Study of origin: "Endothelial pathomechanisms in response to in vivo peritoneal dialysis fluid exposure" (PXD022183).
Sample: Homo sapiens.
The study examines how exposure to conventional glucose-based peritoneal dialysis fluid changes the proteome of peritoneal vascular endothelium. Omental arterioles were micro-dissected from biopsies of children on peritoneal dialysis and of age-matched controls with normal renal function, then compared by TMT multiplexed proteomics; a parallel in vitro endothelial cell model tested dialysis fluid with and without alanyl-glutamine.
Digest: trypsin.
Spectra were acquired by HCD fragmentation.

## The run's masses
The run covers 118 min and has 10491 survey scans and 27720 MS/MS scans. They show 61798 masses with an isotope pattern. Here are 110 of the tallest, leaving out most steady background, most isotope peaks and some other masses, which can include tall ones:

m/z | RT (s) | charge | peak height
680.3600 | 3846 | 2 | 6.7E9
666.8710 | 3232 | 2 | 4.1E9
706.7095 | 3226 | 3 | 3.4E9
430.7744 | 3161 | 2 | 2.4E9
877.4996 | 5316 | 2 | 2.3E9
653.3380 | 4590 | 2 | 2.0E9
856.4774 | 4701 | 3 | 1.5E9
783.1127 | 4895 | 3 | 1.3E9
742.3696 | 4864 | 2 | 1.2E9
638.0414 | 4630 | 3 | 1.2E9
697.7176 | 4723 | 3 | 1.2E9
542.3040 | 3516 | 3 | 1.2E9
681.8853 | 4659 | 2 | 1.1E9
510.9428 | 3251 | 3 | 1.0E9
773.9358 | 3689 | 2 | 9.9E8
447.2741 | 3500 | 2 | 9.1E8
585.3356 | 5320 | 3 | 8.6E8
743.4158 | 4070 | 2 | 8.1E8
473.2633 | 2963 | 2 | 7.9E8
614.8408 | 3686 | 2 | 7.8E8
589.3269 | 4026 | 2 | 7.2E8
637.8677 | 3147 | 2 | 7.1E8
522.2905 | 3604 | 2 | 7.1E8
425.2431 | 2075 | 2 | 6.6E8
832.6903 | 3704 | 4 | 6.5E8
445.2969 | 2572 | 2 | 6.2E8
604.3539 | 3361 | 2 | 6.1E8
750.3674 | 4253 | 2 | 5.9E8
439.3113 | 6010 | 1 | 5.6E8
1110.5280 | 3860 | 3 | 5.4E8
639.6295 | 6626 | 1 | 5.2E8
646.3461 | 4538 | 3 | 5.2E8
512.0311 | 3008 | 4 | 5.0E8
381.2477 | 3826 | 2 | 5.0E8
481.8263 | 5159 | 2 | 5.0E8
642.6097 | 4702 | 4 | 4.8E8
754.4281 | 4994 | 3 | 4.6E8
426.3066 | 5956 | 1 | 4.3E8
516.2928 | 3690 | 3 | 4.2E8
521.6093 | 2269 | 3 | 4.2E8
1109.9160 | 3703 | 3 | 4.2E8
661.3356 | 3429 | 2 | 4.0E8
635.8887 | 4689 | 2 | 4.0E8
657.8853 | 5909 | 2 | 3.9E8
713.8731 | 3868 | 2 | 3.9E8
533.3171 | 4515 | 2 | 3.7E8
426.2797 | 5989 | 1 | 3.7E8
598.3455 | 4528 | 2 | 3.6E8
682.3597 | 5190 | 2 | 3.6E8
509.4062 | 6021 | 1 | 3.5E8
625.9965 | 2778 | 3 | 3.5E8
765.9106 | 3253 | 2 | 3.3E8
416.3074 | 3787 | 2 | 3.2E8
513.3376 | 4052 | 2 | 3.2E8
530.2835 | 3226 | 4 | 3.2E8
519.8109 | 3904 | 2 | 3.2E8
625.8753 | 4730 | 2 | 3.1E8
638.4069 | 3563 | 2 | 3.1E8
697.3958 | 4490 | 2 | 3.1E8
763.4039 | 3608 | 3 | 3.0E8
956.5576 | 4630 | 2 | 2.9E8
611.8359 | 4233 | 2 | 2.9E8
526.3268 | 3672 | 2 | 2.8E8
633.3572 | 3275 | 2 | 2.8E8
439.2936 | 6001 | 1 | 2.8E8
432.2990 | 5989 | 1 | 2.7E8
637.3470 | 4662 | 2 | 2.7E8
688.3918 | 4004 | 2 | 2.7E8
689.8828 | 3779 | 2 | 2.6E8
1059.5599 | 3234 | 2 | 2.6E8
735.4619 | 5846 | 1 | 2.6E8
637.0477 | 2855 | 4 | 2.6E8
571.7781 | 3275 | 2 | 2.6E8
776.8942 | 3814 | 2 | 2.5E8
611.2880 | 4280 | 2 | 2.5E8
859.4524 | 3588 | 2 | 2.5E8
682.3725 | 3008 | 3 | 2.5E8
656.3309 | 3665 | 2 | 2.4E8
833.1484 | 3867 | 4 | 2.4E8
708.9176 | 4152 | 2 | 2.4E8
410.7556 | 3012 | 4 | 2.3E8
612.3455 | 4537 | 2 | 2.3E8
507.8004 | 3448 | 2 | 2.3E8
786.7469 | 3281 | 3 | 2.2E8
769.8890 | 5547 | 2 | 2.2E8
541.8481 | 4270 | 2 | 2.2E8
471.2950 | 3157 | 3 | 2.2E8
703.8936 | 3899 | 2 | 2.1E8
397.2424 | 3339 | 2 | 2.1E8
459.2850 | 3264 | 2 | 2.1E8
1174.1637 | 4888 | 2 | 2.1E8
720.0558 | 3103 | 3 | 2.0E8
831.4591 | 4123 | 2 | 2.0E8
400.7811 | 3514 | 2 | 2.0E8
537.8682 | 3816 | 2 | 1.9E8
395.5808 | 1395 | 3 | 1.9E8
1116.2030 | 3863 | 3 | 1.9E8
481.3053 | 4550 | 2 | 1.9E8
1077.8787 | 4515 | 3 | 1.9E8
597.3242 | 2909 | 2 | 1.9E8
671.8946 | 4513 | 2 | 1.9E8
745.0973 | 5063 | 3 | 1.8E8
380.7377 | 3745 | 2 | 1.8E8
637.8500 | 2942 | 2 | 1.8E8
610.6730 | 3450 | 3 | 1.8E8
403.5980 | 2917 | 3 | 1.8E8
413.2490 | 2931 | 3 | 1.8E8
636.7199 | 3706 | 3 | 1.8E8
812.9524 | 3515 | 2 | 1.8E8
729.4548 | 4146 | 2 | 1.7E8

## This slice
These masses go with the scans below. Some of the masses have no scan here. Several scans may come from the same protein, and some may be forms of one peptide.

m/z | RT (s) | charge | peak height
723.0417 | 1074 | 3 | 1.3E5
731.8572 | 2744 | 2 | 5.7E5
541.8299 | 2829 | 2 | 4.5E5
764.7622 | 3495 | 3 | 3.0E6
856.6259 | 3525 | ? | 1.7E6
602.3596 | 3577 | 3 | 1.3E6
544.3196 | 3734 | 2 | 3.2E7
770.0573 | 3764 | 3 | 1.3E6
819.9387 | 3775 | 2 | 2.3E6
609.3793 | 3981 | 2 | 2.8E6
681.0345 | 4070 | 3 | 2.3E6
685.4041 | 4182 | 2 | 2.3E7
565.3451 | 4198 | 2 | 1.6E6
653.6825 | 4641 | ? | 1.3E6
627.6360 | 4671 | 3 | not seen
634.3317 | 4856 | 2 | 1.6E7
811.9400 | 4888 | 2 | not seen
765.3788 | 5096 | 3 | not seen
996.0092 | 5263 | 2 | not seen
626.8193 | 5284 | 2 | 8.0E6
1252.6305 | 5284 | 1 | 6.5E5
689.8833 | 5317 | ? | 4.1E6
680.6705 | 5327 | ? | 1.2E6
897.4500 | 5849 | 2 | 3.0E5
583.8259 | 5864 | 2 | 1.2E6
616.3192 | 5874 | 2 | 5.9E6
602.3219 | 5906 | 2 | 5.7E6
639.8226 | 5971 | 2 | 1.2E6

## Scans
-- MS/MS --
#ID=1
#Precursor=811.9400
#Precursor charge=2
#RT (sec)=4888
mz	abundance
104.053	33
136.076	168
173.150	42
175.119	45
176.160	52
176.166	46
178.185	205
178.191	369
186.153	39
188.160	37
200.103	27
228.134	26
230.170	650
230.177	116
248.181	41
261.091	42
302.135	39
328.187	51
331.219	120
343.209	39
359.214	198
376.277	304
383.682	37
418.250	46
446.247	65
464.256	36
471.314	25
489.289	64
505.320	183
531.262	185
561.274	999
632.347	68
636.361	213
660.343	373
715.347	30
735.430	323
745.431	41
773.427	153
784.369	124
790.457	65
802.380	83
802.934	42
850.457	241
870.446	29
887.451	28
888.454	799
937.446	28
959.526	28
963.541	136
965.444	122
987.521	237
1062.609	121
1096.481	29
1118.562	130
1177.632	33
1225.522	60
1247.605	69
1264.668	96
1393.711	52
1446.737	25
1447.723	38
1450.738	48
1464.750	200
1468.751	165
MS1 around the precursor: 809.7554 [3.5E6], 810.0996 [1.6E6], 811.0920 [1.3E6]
Interpreted peaks:
m/z 376.28: y1
m/z 505.32: y2
m/z 636.36: y3
m/z 735.43: y4
m/z 850.46: y5
m/z 963.54: y6
m/z 1062.61: y7
m/z 1177.63: y8
m/z 1264.67: y9
m/z 359.21: b1
m/z 446.25: b2
m/z 561.27: b3
m/z 660.34: b4
m/z 773.43: b5
m/z 888.45: b6
m/z 987.52: b7
m/z 1118.56: b8
m/z 1247.61: b9
m/z 870.45: b6-H2O
m/z 331.22: a1
m/z 418.25: a2
m/z 632.35: a4
m/z 745.43: a5
m/z 959.53: a7
m/z 802.93: precursor-H2O++
m/z 261.09: internal ME
m/z 302.14: internal SDV
m/z 328.19: internal DVI
m/z 104.05: imm(M)
m/z 230.17: cleaved tag
Candidate: (+229.16)-ESDVIDVMEK(+229.16) [very strong, 99%]
From: Sorbin and SH3 domain-containing protein 2 (SORBS2, O94875)

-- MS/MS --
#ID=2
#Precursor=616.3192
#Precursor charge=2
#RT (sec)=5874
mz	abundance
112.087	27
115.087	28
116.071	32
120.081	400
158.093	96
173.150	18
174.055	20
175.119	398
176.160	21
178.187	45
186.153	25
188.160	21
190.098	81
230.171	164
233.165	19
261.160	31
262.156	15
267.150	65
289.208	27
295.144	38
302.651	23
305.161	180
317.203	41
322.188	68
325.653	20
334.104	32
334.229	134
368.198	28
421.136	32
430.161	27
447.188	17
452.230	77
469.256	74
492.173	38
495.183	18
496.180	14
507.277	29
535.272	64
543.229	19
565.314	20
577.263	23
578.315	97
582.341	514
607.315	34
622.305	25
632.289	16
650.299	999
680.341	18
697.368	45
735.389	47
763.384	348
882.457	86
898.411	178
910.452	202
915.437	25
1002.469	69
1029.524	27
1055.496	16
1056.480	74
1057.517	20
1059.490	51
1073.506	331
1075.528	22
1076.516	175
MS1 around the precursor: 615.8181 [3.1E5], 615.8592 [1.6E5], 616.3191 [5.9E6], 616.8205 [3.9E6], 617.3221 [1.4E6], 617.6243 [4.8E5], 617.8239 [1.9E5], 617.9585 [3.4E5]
Interpreted peaks:
m/z 175.12: y1
m/z 322.19: y2
m/z 469.26: y3
m/z 582.34: y4
m/z 697.37: y5
m/z 915.44: y6
m/z 317.20: b1
m/z 535.27: b2
m/z 650.30: b3
m/z 763.38: b4
m/z 910.45: b5
m/z 1057.52: b6
m/z 158.09: y1-NH3
m/z 305.16: y2-NH3
m/z 452.23: y3-NH3
m/z 565.31: y4-NH3
m/z 680.34: y5-NH3
m/z 898.41: y6-NH3
m/z 632.29: b3-H2O
m/z 289.21: a1
m/z 507.28: a2
m/z 622.31: a3
m/z 735.39: a4
m/z 882.46: a5
m/z 1029.52: a6
m/z 607.32: precursor-H2O++
m/z 233.17: internal IF-CO
m/z 261.16: internal IF
m/z 267.15: internal FF-CO
m/z 295.14: internal FF
m/z 334.10: internal W(+31.99)D
m/z 447.19: internal W(+31.99)DI
m/z 112.09: imm(R-NH3)
m/z 120.08: imm(F)
m/z 230.17: cleaved tag
Candidate: (+229.16)-SW(+31.99)DIFFR [strong, 90%]
From: 2-oxoglutarate dehydrogenase complex component E1 (OGDH, Q02218)

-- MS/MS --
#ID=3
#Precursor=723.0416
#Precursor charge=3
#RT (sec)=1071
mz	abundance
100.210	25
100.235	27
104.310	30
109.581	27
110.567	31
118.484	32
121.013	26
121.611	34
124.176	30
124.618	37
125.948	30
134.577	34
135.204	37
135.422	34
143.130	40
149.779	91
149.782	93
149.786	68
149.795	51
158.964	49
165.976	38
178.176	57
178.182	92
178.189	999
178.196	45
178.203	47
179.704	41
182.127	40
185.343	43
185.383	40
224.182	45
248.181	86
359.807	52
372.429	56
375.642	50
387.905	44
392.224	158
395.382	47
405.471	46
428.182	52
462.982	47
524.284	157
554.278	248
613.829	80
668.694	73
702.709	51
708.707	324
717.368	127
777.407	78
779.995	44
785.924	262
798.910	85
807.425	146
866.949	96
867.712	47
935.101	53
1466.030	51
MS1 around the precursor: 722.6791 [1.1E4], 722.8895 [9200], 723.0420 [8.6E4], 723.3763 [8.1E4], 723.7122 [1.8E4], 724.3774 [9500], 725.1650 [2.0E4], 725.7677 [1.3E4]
Interpreted peaks: none made
Candidate: unidentified

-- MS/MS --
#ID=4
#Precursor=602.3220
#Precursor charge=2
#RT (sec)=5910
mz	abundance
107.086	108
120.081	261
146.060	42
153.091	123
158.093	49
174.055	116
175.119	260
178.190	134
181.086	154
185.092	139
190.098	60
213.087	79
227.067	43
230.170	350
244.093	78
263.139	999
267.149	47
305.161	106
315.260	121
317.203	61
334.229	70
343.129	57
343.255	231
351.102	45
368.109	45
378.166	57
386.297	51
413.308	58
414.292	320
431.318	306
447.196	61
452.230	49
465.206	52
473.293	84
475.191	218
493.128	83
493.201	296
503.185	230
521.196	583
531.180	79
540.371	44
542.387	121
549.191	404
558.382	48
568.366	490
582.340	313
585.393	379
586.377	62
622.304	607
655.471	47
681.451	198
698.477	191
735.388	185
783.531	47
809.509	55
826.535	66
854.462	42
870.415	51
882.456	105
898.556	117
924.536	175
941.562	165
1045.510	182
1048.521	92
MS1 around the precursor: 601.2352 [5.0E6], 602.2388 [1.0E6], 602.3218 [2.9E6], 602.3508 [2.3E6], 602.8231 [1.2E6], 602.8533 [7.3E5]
Against scan 2, the neutral mass is about 27.99 Da lighter. Shared peaks include that scan's b1, y1 and y4. Moved by the same mass: scan 2's b3 to 622.30, b4 to 735.39, b5 to 882.46.
Interpreted peaks:
m/z 175.12: y1
m/z 582.34: y4
m/z 317.20: b1
m/z 622.30: b3
m/z 735.39: b4
m/z 882.46: b5
m/z 158.09: y1-NH3
m/z 305.16: y2-NH3
m/z 452.23: y3-NH3
m/z 870.42: y6-NH3
m/z 854.46: a5
m/z 120.08: imm(F)
m/z 230.17: cleaved tag
Candidate: (+229.16)-SW(+3.99)DIFFR [strong, 90%]
From: 2-oxoglutarate dehydrogenase complex component E1 (OGDH, Q02218)

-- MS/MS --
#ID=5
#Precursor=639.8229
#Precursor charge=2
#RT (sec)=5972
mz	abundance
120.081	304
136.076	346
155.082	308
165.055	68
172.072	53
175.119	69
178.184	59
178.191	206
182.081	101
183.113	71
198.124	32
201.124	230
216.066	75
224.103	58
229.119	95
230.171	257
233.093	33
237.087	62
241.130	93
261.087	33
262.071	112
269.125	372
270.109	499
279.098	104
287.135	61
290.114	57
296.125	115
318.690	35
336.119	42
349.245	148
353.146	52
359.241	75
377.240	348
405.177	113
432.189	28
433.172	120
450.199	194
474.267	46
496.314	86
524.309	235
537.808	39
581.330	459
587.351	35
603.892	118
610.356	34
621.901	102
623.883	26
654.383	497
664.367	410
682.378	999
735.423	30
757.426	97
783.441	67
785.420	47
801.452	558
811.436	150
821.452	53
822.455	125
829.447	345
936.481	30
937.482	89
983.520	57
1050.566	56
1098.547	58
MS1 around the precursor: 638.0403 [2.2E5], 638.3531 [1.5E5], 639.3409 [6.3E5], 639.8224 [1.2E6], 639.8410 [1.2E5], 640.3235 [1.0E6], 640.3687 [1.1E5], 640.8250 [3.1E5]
Interpreted peaks:
m/z 182.08: y1
m/z 296.13: y2
m/z 353.15: y3
m/z 450.20: y4
m/z 377.24: b1
m/z 524.31: b2
m/z 581.33: b3
m/z 682.38: b4
m/z 829.45: b5
m/z 983.52: b7
m/z 279.10: y2-NH3
m/z 336.12: y3-NH3
m/z 432.19: y4-H2O
m/z 433.17: y4-NH3
m/z 664.37: b4-H2O
m/z 811.44: b5-H2O
m/z 349.25: a1
m/z 496.31: a2
m/z 654.38: a4
m/z 801.45: a5
m/z 155.08: internal PG
m/z 172.07: internal GN
m/z 269.13: internal PGN
m/z 120.08: imm(F)
m/z 136.08: imm(Y)
m/z 230.17: cleaved tag
Candidate: (+229.16)-FFGTFPGNY [very strong, 99%]
From: Sorbin and SH3 domain-containing protein 2 (SORBS2, O94875)

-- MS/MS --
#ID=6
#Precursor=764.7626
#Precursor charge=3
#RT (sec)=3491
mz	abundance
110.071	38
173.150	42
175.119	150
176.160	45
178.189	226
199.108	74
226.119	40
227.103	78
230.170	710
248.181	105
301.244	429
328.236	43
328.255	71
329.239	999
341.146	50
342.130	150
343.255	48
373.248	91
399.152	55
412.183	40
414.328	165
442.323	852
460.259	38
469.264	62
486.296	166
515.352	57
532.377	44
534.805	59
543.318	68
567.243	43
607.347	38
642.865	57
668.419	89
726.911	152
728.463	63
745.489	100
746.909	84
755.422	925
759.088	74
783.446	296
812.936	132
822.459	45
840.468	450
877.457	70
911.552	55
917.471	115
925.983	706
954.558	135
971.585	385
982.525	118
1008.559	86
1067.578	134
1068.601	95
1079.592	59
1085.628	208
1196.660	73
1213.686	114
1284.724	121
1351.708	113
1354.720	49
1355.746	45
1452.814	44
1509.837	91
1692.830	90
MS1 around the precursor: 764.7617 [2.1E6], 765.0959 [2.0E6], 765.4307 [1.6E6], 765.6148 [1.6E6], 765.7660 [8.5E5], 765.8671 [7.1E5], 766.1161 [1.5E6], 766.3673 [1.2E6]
Interpreted peaks:
m/z 175.12: y1
m/z 532.38: y2
m/z 745.49: y4
m/z 373.25: y4++
m/z 971.59: y6
m/z 486.30: y6++
m/z 1085.63: y7
m/z 543.32: y7++
m/z 1213.69: y8
m/z 607.35: y8++
m/z 1284.72: y9
m/z 642.87: y9++
m/z 1452.81: y11
m/z 726.91: y11++
m/z 1509.84: y12
m/z 755.42: y12++
m/z 812.94: y13++
m/z 877.46: y14++
m/z 925.98: y15++
m/z 982.53: y16++
m/z 329.24: b1
m/z 442.32: b2
m/z 668.42: b4
m/z 783.45: b5
m/z 840.47: b6
m/z 1008.56: b8
m/z 1079.59: b9
m/z 515.35: y2-NH3
m/z 728.46: y4-NH3
m/z 954.56: y6-NH3
m/z 1068.60: y7-NH3
m/z 534.81: y7-NH3++
m/z 1196.66: y8-NH3
m/z 746.91: y12-NH3++
m/z 917.47: y15-NH3++
m/z 822.46: b6-H2O
m/z 301.24: a1
m/z 414.33: a2
m/z 759.09: precursor-NH3+++
m/z 199.11: internal PE-CO
m/z 226.12: internal GPA
m/z 227.10: internal PE
m/z 341.15: internal NPE
m/z 342.13: internal PED
m/z 399.15: internal PEDG
m/z 567.24: internal PEDGPA
m/z 230.17: cleaved tag
Candidate: (+229.16)-VIPEDGPAAQNPENVK(+229.16)R [very strong, 99%]
From: 2-oxoglutarate dehydrogenase complex component E1 (OGDH, Q02218)

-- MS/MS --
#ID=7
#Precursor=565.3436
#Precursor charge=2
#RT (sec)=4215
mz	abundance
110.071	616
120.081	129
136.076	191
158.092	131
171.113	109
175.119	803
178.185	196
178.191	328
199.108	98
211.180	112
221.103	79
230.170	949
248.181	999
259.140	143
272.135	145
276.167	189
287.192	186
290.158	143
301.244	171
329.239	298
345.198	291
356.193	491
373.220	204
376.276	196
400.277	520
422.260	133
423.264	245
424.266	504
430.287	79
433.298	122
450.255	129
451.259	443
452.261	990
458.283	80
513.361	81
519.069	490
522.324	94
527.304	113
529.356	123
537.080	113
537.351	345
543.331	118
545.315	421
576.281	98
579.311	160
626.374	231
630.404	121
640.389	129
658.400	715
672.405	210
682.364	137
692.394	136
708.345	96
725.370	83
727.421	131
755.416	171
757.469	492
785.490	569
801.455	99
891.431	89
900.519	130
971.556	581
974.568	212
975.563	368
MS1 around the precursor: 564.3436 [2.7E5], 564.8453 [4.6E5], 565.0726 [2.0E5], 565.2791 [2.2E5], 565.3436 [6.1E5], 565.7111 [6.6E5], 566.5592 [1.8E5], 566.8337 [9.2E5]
Interpreted peaks:
m/z 175.12: y1
m/z 276.17: y2
m/z 373.22: y3
m/z 672.41: y6
m/z 785.49: y7
m/z 345.20: b1
m/z 458.28: b2
m/z 545.32: b3
m/z 658.40: b4
m/z 757.47: b5
m/z 158.09: y1-NH3
m/z 259.14: y2-NH3
m/z 356.19: y3-NH3
m/z 527.30: b3-H2O
m/z 640.39: b4-H2O
m/z 430.29: a2
m/z 630.40: a4
m/z 230.17: cleaved tag
Candidate: (+229.16)-DISLVPTR [very strong, 99%]
From: Pleckstrin homology domain-containing family A member 6 (PLEKHA6, Q9Y2H5)

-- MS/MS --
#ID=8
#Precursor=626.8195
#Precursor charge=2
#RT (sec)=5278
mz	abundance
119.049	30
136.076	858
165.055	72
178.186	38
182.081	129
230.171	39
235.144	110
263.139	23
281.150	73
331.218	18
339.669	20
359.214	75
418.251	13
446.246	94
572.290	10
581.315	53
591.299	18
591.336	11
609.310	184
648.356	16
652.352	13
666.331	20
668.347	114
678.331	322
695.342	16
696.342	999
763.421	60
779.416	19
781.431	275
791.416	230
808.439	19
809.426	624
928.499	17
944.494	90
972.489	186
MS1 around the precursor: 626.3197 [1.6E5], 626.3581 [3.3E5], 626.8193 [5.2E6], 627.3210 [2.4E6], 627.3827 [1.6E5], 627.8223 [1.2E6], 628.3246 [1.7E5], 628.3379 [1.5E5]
Interpreted peaks:
m/z 182.08: y1
m/z 281.15: y2
m/z 359.21: b1
m/z 446.25: b2
m/z 609.31: b3
m/z 696.34: b4
m/z 809.43: b5
m/z 972.49: b6
m/z 263.14: y2-H2O
m/z 591.30: b3-H2O
m/z 678.33: b4-H2O
m/z 791.42: b5-H2O
m/z 331.22: a1
m/z 418.25: a2
m/z 581.32: a3
m/z 668.35: a4
m/z 781.43: a5
m/z 944.49: a6
m/z 136.08: imm(Y)
m/z 230.17: cleaved tag
Candidate: (+229.16)-ESYSIYVY [very strong, 99%]
From: Histone H2B type 1-J (H2BC11, P06899) (or a close relative)

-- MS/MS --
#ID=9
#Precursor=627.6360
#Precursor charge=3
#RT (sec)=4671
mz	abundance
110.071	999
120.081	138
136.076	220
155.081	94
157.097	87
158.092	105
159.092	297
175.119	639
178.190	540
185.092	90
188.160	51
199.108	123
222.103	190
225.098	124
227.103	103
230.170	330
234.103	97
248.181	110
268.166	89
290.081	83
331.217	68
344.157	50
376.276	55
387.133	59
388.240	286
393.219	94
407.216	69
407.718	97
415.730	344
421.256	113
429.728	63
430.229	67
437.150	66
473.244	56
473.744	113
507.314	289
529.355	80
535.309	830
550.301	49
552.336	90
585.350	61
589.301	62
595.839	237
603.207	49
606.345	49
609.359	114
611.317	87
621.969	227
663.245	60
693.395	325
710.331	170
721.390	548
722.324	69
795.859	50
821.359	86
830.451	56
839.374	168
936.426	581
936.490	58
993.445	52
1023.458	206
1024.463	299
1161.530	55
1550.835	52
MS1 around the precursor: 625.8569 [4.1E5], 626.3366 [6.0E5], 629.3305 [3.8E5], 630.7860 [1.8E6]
Interpreted peaks:
m/z 175.12: y1
m/z 421.26: y3
m/z 550.30: y4
m/z 710.33: y5
m/z 839.37: y6
m/z 936.43: y7
m/z 1023.46: y8
m/z 331.22: b1
m/z 388.24: b2
m/z 535.31: b3
m/z 721.39: b4
m/z 429.73: b5++
m/z 473.24: b6++
m/z 158.09: y1-NH3
m/z 821.36: y6-H2O
m/z 507.31: a3
m/z 693.40: a4
m/z 621.97: precursor-NH3+++
m/z 157.10: internal SP-CO
m/z 185.09: internal SP
m/z 199.11: internal PE-CO
m/z 225.10: internal HS
m/z 227.10: internal PE
m/z 290.08: internal EC(+57.02)
m/z 387.13: internal PEC(+57.02)
m/z 437.15: internal C(+57.02)EF
m/z 663.25: internal PEC(+57.02)EF
m/z 110.07: imm(H)
m/z 120.08: imm(F)
m/z 159.09: imm(W)
m/z 230.17: cleaved tag
m/z 430.23: b5++ 13C
Candidate: (+229.16)-TGFWHSPEC(+57.02)EFVR [very strong, 99%]
From: Argininosuccinate synthase (ASS1, P00966)

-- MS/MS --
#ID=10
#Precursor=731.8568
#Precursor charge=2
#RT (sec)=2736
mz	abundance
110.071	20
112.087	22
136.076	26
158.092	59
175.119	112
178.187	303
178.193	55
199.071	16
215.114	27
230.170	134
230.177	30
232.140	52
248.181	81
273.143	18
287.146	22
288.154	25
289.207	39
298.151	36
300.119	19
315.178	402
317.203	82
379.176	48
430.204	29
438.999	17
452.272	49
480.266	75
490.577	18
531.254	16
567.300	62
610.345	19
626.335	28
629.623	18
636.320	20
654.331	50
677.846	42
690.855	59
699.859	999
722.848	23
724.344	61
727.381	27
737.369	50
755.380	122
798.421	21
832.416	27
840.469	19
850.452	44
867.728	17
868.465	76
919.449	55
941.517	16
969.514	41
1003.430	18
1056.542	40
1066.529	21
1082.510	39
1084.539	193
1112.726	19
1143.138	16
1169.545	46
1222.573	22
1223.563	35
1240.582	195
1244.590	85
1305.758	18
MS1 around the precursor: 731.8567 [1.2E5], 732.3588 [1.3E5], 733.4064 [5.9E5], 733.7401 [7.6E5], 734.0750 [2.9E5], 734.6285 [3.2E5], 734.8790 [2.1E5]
Interpreted peaks:
m/z 175.12: y1
m/z 232.14: y2
m/z 379.18: y3
m/z 317.20: b1
m/z 480.27: b2
m/z 567.30: b3
m/z 654.33: b4
m/z 755.38: b5
m/z 868.47: b6
m/z 969.51: b7
m/z 1084.54: b8
m/z 158.09: y1-NH3
m/z 215.11: y2-NH3
m/z 315.18: y3-CH4SO
m/z 430.20: y4-CH4SO
m/z 531.25: y5-CH4SO
m/z 832.42: y8-CH4SO
m/z 919.45: y9-CH4SO
m/z 1082.51: y10-CH4SO
m/z 636.32: b4-H2O
m/z 737.37: b5-H2O
m/z 850.45: b6-H2O
m/z 1066.53: b8-H2O
m/z 289.21: a1
m/z 452.27: a2
m/z 626.34: a4
m/z 727.38: a5
m/z 840.47: a6
m/z 941.52: a7
m/z 1056.54: a8
m/z 699.86: precursor-CH4SO++
m/z 722.85: precursor-H2O++
m/z 112.09: imm(R-NH3)
m/z 136.08: imm(Y)
m/z 230.17: cleaved tag
Candidate: (+229.16)-SYSSTLTDM(+15.99)GR [very strong, 99%]
From: Sorbin and SH3 domain-containing protein 2 (SORBS2, O94875)

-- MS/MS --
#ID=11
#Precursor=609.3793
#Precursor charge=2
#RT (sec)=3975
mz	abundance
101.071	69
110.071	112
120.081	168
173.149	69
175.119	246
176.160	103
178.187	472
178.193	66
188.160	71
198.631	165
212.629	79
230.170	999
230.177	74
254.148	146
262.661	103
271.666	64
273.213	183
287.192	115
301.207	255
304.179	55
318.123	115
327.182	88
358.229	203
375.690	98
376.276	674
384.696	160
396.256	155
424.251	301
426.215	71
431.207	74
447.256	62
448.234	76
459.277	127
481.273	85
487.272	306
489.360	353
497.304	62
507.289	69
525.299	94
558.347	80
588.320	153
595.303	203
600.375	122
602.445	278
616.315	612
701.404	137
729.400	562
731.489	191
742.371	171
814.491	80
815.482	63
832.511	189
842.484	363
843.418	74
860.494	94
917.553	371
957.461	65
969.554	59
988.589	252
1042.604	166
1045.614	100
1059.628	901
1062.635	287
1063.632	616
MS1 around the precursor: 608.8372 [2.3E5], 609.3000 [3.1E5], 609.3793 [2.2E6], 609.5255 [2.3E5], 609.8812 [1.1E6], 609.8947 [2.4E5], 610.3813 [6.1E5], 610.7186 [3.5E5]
Interpreted peaks:
m/z 376.28: y1
m/z 489.36: y2
m/z 602.45: y3
m/z 731.49: y4
m/z 917.55: y6
m/z 459.28: y6++
m/z 301.21: b1
m/z 358.23: b2
m/z 487.27: b3
m/z 616.32: b4
m/z 729.40: b5
m/z 842.48: b6
m/z 273.21: a1
m/z 588.32: a4
m/z 701.40: a5
m/z 814.49: a6
m/z 600.38: precursor-H2O++
m/z 230.17: cleaved tag
Candidate: (+229.16)-AGEELLK(+229.16) [very strong, 99%]
From: Protein kinase C and casein kinase substrate in neurons protein 3 (PACSIN3, Q9UKS6)

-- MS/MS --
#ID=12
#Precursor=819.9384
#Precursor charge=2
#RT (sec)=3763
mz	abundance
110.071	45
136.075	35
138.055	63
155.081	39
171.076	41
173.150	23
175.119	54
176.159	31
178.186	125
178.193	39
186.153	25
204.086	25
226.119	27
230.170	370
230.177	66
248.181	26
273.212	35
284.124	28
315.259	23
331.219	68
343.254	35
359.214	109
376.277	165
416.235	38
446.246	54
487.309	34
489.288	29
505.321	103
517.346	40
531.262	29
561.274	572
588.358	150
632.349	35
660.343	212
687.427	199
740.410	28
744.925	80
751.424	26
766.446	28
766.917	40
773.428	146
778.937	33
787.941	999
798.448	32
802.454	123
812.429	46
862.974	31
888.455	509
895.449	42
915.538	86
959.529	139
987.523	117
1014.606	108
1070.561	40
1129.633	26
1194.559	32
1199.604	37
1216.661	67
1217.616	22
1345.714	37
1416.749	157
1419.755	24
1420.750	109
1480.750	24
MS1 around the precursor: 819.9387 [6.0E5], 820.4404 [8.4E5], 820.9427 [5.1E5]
Against scan 1, this peptide measures about 16.00 Da heavier. The peaks in common include scan 1's b2, b3, b4, b5, b6, b7, y1 and y2. Shifted by that mass: that scan's y4 to 751.42.
Interpreted peaks:
m/z 376.28: y1
m/z 505.32: y2
m/z 751.42: y4
m/z 359.21: b1
m/z 446.25: b2
m/z 561.27: b3
m/z 660.34: b4
m/z 773.43: b5
m/z 888.46: b6
m/z 987.52: b7
m/z 487.31: y2-H2O
m/z 588.36: y3-CH4SO
m/z 687.43: y4-CH4SO
m/z 802.45: y5-CH4SO
m/z 915.54: y6-CH4SO
m/z 1014.61: y7-CH4SO
m/z 1129.63: y8-CH4SO
m/z 1216.66: y9-CH4SO
m/z 1070.56: b8-CH4SO
m/z 1199.60: b9-CH4SO
m/z 331.22: a1
m/z 632.35: a4
m/z 959.53: a7
m/z 787.94: precursor-CH4SO++
m/z 230.17: cleaved tag
Candidate: (+229.16)-ESDVIDVM(+15.99)EK(+229.16) [very strong, 99%]
From: Sorbin and SH3 domain-containing protein 2 (SORBS2, O94875)

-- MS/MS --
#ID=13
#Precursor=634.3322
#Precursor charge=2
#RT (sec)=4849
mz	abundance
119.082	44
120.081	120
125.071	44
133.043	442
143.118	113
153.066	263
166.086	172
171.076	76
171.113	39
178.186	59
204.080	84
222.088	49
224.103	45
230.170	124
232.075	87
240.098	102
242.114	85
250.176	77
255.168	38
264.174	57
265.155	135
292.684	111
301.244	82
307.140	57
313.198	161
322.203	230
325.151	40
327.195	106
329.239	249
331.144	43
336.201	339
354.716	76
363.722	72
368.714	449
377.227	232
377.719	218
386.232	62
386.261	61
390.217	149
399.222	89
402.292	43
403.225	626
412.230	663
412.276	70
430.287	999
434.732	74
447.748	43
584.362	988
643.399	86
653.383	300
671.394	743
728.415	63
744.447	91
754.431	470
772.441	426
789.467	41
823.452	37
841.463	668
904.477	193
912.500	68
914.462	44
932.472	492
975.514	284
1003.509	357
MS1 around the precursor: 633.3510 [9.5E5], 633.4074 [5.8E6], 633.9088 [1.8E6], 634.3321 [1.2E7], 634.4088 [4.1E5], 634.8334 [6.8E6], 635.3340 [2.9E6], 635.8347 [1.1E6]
Interpreted peaks:
m/z 166.09: y1
m/z 265.16: y2
m/z 329.24: b1
m/z 430.29: b2
m/z 584.36: b4
m/z 671.39: b5
m/z 772.44: b6
m/z 932.47: b7
m/z 1003.51: b8
m/z 412.28: b2-H2O
m/z 653.38: b5-H2O
m/z 754.43: b6-H2O
m/z 914.46: b7-H2O
m/z 301.24: a1
m/z 402.29: a2
m/z 643.40: a5
m/z 744.45: a6
m/z 904.48: a7
m/z 975.51: a8
m/z 143.12: internal AV-CO
m/z 171.11: internal AV
m/z 204.08: internal C(+57.02)A-CO
m/z 224.10: internal PGS-H2O
m/z 232.08: internal C(+57.02)A
m/z 242.11: internal PGS
m/z 331.14: internal C(+57.02)AV
m/z 120.08: imm(F)
m/z 133.04: imm(C(cam))
m/z 230.17: cleaved tag
Candidate: (+229.16)-VTPGSTC(+57.02)AVF [very strong, 99%]
From: All-trans-retinol dehydrogenase [NAD(+)] ADH1B (ADH1B, P00325) (or a close relative)

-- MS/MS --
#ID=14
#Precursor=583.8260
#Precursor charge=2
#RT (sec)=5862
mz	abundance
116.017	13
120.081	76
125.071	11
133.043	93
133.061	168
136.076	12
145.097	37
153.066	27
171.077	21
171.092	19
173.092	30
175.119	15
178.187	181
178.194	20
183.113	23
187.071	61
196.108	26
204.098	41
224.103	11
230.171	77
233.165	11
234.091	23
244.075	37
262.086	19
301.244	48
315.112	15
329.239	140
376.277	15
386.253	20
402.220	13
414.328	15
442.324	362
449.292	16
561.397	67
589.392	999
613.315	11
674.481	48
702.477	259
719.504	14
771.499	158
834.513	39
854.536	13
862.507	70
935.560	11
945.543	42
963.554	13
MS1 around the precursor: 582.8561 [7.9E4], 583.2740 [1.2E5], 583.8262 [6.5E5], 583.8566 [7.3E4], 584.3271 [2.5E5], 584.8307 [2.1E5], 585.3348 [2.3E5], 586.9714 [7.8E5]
Interpreted peaks:
m/z 133.06: y1
m/z 204.10: y2
m/z 329.24: b1
m/z 442.32: b2
m/z 589.39: b3
m/z 702.48: b4
m/z 862.51: b5
m/z 963.55: b6
m/z 187.07: y2-NH3
m/z 945.54: b6-H2O
m/z 301.24: a1
m/z 414.33: a2
m/z 561.40: a3
m/z 674.48: a4
m/z 834.51: a5
m/z 935.56: a6
m/z 145.10: internal TA-CO
m/z 173.09: internal TA
m/z 234.09: internal C(+57.02)T-CO
m/z 244.08: internal C(+57.02)T-H2O
m/z 262.09: internal C(+57.02)T
m/z 120.08: imm(F)
m/z 133.04: imm(C(cam))
m/z 230.17: cleaved tag
Candidate: (+229.16)-VLFIC(+57.02)TAN [very strong, 99%]
From: Lon protease homolog, mitochondrial (LONP1, P36776)

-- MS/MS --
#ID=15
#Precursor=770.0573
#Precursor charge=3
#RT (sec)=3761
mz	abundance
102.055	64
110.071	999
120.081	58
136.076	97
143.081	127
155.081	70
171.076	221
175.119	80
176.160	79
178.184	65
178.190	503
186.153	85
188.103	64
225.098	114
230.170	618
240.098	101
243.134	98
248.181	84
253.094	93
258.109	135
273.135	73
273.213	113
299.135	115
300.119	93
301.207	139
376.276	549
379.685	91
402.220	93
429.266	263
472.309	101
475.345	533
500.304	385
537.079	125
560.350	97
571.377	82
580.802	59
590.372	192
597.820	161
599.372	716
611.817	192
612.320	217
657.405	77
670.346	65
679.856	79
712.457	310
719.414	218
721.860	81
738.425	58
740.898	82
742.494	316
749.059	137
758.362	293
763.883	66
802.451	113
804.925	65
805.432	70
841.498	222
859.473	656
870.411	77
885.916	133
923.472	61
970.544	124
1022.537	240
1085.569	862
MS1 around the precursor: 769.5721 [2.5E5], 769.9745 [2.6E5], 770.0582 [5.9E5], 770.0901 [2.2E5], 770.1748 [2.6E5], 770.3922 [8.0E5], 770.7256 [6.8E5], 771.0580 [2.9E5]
Interpreted peaks:
m/z 376.28: y1
m/z 475.35: y2
m/z 590.37: y3
m/z 719.41: y4
m/z 923.47: y6
m/z 301.21: b1
m/z 429.27: b2
m/z 500.30: b3
m/z 599.37: b4
m/z 712.46: b5
m/z 841.50: b6
m/z 970.54: b7
m/z 1085.57: b8
m/z 611.82: b9++
m/z 721.86: b11++
m/z 802.45: y5-CH4SO
m/z 859.47: y6-CH4SO
m/z 1022.54: y7-CH4SO
m/z 273.21: a1
m/z 472.31: a3
m/z 571.38: a4
m/z 225.10: internal DH-CO
m/z 243.13: internal LE
m/z 253.09: internal DH
m/z 102.06: imm(E)
m/z 110.07: imm(H)
m/z 136.08: imm(Y)
m/z 230.17: cleaved tag
m/z 612.32: b9++ 13C
Candidate: (+229.16)-AQAVLEEDHYGM(+15.99)EDVK(+229.16) [very strong, 99%]
From: Lon protease homolog, mitochondrial (LONP1, P36776)

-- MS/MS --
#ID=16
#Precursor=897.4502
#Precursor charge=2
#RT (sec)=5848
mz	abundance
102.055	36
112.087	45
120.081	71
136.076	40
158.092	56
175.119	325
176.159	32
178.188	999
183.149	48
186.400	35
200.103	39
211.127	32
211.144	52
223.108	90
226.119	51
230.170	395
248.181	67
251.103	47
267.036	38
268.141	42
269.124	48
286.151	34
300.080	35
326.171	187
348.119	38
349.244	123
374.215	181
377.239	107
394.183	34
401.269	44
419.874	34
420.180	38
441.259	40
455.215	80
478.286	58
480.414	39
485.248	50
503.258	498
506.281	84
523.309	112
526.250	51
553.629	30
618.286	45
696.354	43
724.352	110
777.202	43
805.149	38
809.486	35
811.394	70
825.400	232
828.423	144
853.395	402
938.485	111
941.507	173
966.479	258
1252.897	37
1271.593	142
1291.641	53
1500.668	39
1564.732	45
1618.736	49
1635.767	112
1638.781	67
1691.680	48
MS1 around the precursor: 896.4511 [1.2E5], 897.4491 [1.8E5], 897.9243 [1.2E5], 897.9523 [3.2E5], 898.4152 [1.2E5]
Interpreted peaks:
m/z 175.12: y1
m/z 374.22: y3
m/z 503.26: y4
m/z 618.29: y5
m/z 828.42: y7
m/z 941.51: y8
m/z 377.24: b1
m/z 506.28: b2
m/z 724.35: b3
m/z 853.40: b4
m/z 966.48: b5
m/z 1291.64: b8
m/z 158.09: y1-NH3
m/z 286.15: y2-NH3
m/z 485.25: y4-H2O
m/z 811.39: y7-NH3
m/z 1271.59: y10-NH3
m/z 349.24: a1
m/z 478.29: a2
m/z 696.35: a3
m/z 825.40: a4
m/z 938.49: a5
m/z 183.15: internal LP-CO
m/z 200.10: internal AQ
m/z 211.14: internal LP
m/z 326.17: internal PLD
m/z 348.12: internal EW(+31.99)
m/z 455.22: internal PLDE
m/z 526.25: internal PLDEA
m/z 102.06: imm(E)
m/z 112.09: imm(R-NH3)
m/z 120.08: imm(F)
m/z 230.17: cleaved tag
Candidate: (+229.16)-FEW(+31.99)ELPLDEAQR [strong, 90%]
From: Extended synaptotagmin-1 (ESYT1, Q9BSJ8)

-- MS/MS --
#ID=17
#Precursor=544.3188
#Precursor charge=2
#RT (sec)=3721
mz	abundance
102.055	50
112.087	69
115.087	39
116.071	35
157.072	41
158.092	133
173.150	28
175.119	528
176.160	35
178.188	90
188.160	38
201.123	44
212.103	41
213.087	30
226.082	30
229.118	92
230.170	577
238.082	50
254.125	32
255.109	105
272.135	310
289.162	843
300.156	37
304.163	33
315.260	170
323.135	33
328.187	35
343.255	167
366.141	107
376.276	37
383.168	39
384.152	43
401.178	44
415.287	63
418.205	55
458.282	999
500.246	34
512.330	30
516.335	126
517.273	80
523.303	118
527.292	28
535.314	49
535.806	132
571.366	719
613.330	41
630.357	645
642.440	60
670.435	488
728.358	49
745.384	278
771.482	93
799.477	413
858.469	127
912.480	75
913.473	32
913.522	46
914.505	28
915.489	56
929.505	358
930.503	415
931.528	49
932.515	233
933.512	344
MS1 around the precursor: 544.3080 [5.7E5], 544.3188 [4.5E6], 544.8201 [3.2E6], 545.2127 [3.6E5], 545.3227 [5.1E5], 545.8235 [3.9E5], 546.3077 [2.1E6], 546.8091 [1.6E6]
Interpreted peaks:
m/z 175.12: y1
m/z 289.16: y2
m/z 418.21: y3
m/z 517.27: y4
m/z 630.36: y5
m/z 745.38: y6
m/z 343.26: b1
m/z 458.28: b2
m/z 571.37: b3
m/z 670.44: b4
m/z 799.48: b5
m/z 913.52: b6
m/z 158.09: y1-NH3
m/z 272.14: y2-NH3
m/z 401.18: y3-NH3
m/z 500.25: y4-NH3
m/z 613.33: y5-NH3
m/z 728.36: y6-NH3
m/z 315.26: a1
m/z 642.44: a4
m/z 771.48: a5
m/z 535.31: precursor-H2O++
m/z 535.81: precursor-NH3++
m/z 201.12: internal DI-CO
m/z 229.12: internal DI
m/z 328.19: internal DIV
m/z 102.06: imm(E)
m/z 112.09: imm(R-NH3)
m/z 230.17: cleaved tag
Candidate: (+229.16)-IDIVENR [very strong, 99%]
From: Argininosuccinate synthase (ASS1, P00966)

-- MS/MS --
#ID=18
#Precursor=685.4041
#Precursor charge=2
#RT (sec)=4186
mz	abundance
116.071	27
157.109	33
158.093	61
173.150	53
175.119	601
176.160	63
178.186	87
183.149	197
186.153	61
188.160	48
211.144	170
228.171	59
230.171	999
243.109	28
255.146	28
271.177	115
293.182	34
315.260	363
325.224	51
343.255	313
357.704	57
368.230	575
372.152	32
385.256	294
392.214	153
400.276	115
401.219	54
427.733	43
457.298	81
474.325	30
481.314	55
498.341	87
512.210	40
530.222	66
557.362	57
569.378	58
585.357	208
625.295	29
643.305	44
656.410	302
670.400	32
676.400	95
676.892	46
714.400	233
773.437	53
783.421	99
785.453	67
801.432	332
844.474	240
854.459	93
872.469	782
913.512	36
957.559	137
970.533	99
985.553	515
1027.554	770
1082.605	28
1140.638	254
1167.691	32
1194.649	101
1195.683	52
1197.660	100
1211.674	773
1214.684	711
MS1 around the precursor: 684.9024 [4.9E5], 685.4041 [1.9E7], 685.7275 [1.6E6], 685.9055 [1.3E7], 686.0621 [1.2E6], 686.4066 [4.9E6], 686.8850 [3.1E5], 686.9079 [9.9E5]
Interpreted peaks:
m/z 175.12: y1
m/z 385.26: y3
m/z 498.34: y4
m/z 569.38: y5
m/z 656.41: y6
m/z 785.45: y7
m/z 913.51: y8
m/z 970.53: y9
m/z 1027.55: y10
m/z 343.26: b1
m/z 400.28: b2
m/z 457.30: b3
m/z 585.36: b4
m/z 714.40: b5
m/z 801.43: b6
m/z 872.47: b7
m/z 985.55: b8
m/z 1082.61: b9
m/z 1195.68: b10
m/z 157.11: y1-H2O
m/z 158.09: y1-NH3
m/z 271.18: y2-NH3
m/z 368.23: y3-NH3
m/z 481.31: y4-NH3
m/z 783.42: b6-H2O
m/z 854.46: b7-H2O
m/z 315.26: a1
m/z 557.36: a4
m/z 773.44: a6
m/z 844.47: a7
m/z 957.56: a8
m/z 1167.69: a10
m/z 676.40: precursor-H2O++
m/z 676.89: precursor-NH3++
m/z 183.15: internal LP-CO
m/z 211.14: internal LP
m/z 243.11: internal GGQ
m/z 372.15: internal GGQE
m/z 230.17: cleaved tag
Candidate: (+229.16)-IGGQESALPLR [very strong, 99%]
From: 2-oxoglutarate dehydrogenase complex component E1 (OGDH, Q02218)

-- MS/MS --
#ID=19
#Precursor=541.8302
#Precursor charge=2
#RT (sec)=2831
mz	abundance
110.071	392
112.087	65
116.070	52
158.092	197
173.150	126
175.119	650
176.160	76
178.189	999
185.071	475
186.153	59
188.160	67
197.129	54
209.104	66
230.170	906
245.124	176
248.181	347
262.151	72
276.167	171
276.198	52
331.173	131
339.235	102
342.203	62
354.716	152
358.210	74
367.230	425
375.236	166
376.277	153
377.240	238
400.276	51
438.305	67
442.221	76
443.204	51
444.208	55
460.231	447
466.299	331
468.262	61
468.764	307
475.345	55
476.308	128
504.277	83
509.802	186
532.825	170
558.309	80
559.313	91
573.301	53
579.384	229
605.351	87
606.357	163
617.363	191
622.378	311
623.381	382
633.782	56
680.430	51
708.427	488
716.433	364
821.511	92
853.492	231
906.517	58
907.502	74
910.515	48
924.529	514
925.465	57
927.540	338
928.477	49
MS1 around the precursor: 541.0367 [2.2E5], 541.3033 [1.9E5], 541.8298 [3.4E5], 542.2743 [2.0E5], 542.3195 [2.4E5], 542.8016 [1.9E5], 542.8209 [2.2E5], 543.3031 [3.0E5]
Interpreted peaks:
m/z 175.12: y1
m/z 262.15: y2
m/z 375.24: y3
m/z 504.28: y4
m/z 617.36: y5
m/z 716.43: y6
m/z 367.23: b1
m/z 466.30: b2
m/z 579.38: b3
m/z 708.43: b4
m/z 354.72: b4++
m/z 821.51: b5
m/z 158.09: y1-NH3
m/z 245.12: y2-NH3
m/z 358.21: y3-NH3
m/z 339.24: a1
m/z 438.31: a2
m/z 680.43: a4
m/z 532.83: precursor-H2O++
m/z 342.20: internal VLE
m/z 110.07: imm(H)
m/z 112.09: imm(R-NH3)
m/z 230.17: cleaved tag
Candidate: (+229.16)-HVLEISR [very strong, 99%]
From: Lipopolysaccharide-responsive and beige-like anchor protein (LRBA, P50851)

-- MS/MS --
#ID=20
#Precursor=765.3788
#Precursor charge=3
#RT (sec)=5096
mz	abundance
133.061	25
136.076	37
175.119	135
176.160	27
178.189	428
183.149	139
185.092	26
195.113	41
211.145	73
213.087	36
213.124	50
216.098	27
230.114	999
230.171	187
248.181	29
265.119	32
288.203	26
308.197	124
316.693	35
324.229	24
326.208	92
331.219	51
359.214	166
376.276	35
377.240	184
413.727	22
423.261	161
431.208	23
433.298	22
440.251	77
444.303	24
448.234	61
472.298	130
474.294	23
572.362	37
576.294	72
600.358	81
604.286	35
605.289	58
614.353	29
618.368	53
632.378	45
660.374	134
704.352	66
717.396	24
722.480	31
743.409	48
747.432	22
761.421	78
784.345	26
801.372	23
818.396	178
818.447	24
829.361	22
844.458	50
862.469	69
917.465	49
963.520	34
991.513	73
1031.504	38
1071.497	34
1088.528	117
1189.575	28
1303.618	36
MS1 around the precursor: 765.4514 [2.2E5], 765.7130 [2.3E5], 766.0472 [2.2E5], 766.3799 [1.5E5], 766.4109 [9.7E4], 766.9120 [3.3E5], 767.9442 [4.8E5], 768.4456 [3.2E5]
Interpreted peaks:
m/z 175.12: y1
m/z 288.20: y2
m/z 448.23: y3
m/z 576.29: y4
m/z 704.35: y5
m/z 818.40: y6
m/z 917.47: y7
m/z 1031.50: y8
m/z 1088.53: y9
m/z 1189.58: y10
m/z 1303.62: y11
m/z 377.24: b1
m/z 474.29: b2
m/z 660.37: b3
m/z 761.42: b4
m/z 862.47: b5
m/z 991.51: b6
m/z 431.21: y3-NH3
m/z 801.37: y6-NH3
m/z 1071.50: y9-NH3
m/z 743.41: b4-H2O
m/z 844.46: b5-H2O
m/z 632.38: a3
m/z 963.52: a6
m/z 230.17: cleaved tag
Candidate: (+229.16)-FPWTTENTGNVNQQC(+57.02)IR [very strong, 99%]
From: cGMP-specific 3',5'-cyclic phosphodiesterase (PDE5A, O76074)

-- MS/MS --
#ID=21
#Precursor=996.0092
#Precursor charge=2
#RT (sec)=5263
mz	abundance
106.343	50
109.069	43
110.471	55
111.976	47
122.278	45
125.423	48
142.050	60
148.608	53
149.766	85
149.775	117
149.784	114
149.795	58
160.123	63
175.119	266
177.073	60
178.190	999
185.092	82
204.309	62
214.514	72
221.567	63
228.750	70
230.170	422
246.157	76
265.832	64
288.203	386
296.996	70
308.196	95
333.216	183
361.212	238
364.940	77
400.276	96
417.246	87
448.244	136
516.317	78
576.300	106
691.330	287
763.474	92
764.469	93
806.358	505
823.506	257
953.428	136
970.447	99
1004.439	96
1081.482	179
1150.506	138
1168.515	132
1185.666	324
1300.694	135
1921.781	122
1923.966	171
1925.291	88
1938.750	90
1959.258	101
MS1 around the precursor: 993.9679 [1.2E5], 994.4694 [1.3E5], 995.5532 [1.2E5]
Interpreted peaks:
m/z 175.12: y1
m/z 288.20: y2
m/z 417.25: y3
m/z 516.32: y4
m/z 823.51: y7
m/z 1185.67: y10
m/z 1300.69: y11
m/z 361.21: b1
m/z 448.24: b2
m/z 576.30: b3
m/z 691.33: b4
m/z 806.36: b5
m/z 953.43: b6
m/z 1081.48: b7
m/z 1168.52: b8
m/z 1150.51: b8-H2O
m/z 333.22: a1
m/z 185.09: internal SP
m/z 308.20: internal PPI
m/z 230.17: cleaved tag
Candidate: (+229.16)-MSQDDFQSPPIVELR [very strong, 99%]
From: Engulfment and cell motility protein 2 (ELMO2, Q96JJ3)

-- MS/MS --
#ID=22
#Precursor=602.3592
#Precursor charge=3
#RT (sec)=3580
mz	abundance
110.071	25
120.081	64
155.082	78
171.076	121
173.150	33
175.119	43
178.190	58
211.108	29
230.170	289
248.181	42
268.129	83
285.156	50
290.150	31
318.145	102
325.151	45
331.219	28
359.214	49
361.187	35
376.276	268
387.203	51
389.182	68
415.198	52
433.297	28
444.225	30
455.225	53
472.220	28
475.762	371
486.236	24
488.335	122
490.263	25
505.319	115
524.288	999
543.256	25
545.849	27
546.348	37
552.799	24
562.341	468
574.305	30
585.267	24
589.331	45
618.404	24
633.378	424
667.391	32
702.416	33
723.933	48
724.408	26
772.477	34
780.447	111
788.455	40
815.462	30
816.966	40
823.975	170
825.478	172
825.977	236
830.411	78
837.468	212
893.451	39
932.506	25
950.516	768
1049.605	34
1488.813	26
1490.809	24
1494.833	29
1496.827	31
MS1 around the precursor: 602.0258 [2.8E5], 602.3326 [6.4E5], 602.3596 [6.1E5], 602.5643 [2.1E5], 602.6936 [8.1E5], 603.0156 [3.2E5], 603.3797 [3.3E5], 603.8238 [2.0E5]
Interpreted peaks:
m/z 376.28: y1
m/z 505.32: y2
m/z 618.40: y3
m/z 488.34: y4++
m/z 545.85: y5++
m/z 667.39: y7++
m/z 723.93: y8++
m/z 359.21: b1
m/z 830.41: b5
m/z 331.22: a1
m/z 230.17: cleaved tag
Candidate: (+229.16)-ELNEDK(+229.16)LEK(+229.16) [strong, 90%]
From: Nucleolar protein 56 (NOP56, O00567)

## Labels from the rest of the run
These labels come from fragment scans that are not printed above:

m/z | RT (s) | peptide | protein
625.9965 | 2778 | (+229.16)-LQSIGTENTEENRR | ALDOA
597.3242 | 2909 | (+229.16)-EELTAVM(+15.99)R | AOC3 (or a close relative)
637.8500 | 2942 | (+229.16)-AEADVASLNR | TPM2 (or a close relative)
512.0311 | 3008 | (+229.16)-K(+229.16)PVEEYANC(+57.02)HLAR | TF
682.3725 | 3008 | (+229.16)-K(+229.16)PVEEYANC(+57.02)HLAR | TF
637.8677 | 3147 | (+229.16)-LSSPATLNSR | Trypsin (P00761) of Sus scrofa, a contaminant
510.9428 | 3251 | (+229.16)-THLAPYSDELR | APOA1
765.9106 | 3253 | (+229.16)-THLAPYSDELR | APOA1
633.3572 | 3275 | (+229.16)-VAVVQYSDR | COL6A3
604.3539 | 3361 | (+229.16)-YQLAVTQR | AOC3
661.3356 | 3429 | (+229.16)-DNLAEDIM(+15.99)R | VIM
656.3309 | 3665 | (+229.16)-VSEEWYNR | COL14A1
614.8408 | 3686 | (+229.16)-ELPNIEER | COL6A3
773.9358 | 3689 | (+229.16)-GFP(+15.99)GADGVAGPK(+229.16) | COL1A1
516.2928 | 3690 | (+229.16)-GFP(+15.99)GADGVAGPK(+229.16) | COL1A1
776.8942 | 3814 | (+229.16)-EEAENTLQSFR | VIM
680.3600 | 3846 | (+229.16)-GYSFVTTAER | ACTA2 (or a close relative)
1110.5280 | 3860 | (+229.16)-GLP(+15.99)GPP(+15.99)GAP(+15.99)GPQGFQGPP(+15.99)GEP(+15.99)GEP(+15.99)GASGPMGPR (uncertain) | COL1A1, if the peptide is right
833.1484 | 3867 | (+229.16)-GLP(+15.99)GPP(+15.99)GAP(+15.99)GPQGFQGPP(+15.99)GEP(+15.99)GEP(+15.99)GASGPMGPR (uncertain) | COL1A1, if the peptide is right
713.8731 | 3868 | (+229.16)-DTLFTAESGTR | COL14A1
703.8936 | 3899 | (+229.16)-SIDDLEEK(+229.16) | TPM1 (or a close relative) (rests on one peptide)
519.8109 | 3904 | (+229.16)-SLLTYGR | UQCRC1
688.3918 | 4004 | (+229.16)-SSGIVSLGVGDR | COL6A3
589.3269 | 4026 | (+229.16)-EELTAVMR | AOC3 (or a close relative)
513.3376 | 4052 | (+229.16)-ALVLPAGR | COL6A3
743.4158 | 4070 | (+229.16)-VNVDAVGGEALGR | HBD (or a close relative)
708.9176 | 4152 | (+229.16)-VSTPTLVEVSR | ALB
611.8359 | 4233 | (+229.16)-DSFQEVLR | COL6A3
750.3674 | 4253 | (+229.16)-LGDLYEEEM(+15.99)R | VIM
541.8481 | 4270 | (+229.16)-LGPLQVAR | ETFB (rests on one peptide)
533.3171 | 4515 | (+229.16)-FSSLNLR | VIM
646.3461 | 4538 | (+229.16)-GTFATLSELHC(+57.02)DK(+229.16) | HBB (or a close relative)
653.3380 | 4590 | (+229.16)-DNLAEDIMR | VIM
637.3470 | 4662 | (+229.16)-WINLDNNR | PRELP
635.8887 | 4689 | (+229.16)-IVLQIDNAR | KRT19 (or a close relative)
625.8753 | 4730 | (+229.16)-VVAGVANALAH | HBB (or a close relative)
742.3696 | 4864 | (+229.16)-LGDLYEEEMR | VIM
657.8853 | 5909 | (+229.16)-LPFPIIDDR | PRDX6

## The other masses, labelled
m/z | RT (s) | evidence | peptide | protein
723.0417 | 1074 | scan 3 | unknown | -
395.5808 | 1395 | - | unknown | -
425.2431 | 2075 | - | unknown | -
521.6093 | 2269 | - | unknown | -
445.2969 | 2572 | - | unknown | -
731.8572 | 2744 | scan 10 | (+229.16)-SYSSTLTDM(+15.99)GR | SORBS2
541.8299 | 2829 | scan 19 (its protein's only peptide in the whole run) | (+229.16)-HVLEISR | LRBA (rests on one peptide)
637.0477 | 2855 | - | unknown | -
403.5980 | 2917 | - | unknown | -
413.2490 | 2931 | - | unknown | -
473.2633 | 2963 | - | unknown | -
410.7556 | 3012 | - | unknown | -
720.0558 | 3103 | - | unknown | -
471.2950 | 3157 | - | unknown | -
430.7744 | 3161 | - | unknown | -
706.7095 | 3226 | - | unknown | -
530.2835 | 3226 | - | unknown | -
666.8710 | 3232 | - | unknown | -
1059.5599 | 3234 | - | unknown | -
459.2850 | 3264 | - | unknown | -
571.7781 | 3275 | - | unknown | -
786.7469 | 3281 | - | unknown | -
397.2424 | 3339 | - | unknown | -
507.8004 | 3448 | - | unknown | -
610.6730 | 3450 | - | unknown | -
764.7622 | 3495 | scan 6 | (+229.16)-VIPEDGPAAQNPENVK(+229.16)R | OGDH
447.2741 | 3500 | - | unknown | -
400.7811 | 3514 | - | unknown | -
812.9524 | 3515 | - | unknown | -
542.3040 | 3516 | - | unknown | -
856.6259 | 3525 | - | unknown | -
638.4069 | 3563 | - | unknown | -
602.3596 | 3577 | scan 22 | (+229.16)-ELNEDK(+229.16)LEK(+229.16) | NOP56
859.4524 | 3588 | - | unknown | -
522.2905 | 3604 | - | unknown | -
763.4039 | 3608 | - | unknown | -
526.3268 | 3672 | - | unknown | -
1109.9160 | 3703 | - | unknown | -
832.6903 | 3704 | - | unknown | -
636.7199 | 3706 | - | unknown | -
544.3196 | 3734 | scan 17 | (+229.16)-IDIVENR | ASS1
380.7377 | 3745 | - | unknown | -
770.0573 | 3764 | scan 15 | (+229.16)-AQAVLEEDHYGM(+15.99)EDVK(+229.16) | LONP1
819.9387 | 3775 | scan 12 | (+229.16)-ESDVIDVM(+15.99)EK(+229.16) | SORBS2
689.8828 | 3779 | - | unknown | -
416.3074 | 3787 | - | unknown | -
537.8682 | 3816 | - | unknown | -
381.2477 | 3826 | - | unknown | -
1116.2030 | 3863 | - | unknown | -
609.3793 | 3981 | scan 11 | (+229.16)-AGEELLK(+229.16) | PACSIN3
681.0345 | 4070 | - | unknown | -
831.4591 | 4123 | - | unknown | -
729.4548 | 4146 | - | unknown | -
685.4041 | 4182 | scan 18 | (+229.16)-IGGQESALPLR | OGDH
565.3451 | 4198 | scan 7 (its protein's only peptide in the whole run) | (+229.16)-DISLVPTR | PLEKHA6 (rests on one peptide)
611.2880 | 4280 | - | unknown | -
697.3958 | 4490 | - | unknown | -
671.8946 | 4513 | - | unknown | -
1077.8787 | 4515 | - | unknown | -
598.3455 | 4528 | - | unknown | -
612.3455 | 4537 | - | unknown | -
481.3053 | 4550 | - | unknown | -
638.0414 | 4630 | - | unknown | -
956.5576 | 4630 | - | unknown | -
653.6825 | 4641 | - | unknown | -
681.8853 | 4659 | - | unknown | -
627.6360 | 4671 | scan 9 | (+229.16)-TGFWHSPEC(+57.02)EFVR | ASS1
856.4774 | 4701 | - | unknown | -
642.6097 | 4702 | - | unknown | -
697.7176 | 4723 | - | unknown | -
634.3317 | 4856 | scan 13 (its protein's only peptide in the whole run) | (+229.16)-VTPGSTC(+57.02)AVF | ADH1B (or a close relative) (rests on one peptide)
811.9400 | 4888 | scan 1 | (+229.16)-ESDVIDVMEK(+229.16) | SORBS2
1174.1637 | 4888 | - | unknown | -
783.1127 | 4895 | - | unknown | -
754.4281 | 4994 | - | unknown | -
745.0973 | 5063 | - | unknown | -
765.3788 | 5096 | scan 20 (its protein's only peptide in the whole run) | (+229.16)-FPWTTENTGNVNQQC(+57.02)IR | PDE5A (rests on one peptide)
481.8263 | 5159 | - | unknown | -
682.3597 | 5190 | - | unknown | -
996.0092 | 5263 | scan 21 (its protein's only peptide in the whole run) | (+229.16)-MSQDDFQSPPIVELR | ELMO2 (rests on one peptide)
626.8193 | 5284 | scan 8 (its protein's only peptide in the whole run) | (+229.16)-ESYSIYVY | H2BC11 (or a close relative) (rests on one peptide)
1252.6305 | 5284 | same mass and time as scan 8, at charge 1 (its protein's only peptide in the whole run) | (+229.16)-ESYSIYVY | H2BC11 (or a close relative) (rests on one peptide)
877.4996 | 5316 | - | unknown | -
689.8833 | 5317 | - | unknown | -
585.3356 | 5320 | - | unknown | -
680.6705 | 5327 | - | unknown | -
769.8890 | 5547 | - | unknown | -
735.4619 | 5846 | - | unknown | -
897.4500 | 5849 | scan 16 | (+229.16)-FEW(+31.99)ELPLDEAQR | ESYT1
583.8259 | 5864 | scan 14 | (+229.16)-VLFIC(+57.02)TAN | LONP1
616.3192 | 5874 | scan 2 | (+229.16)-SW(+31.99)DIFFR | OGDH
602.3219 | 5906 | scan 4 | (+229.16)-SW(+3.99)DIFFR | OGDH
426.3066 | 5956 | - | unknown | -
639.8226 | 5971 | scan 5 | (+229.16)-FFGTFPGNY | SORBS2
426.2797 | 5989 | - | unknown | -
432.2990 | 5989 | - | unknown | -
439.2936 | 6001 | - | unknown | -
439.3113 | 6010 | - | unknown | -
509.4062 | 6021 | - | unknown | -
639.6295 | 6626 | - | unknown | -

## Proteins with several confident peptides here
- Scans 1, 5, 10 and 12: 3 peptides of Sorbin and SH3 domain-containing protein 2 (SORBS2, O94875). These scans cover residues 841-851, 1064-1073 and 1088-1096 of its 1100 residues.
- Scans 2, 4, 6 and 18: 3 peptides of 2-oxoglutarate dehydrogenase complex component E1 (OGDH, Q02218). These scans cover residues 75-81, 194-204 and 884-900 of its 1023 residues.
- Scans 9 and 17: 2 peptides of Argininosuccinate synthase (ASS1, P00966). These scans cover residues 266-272 and 323-335 of its 412 residues.
- Scans 14 and 15: 2 peptides of Lon protease homolog, mitochondrial (LONP1, P36776). These scans cover residues 483-498 and 633-640 of its 959 residues.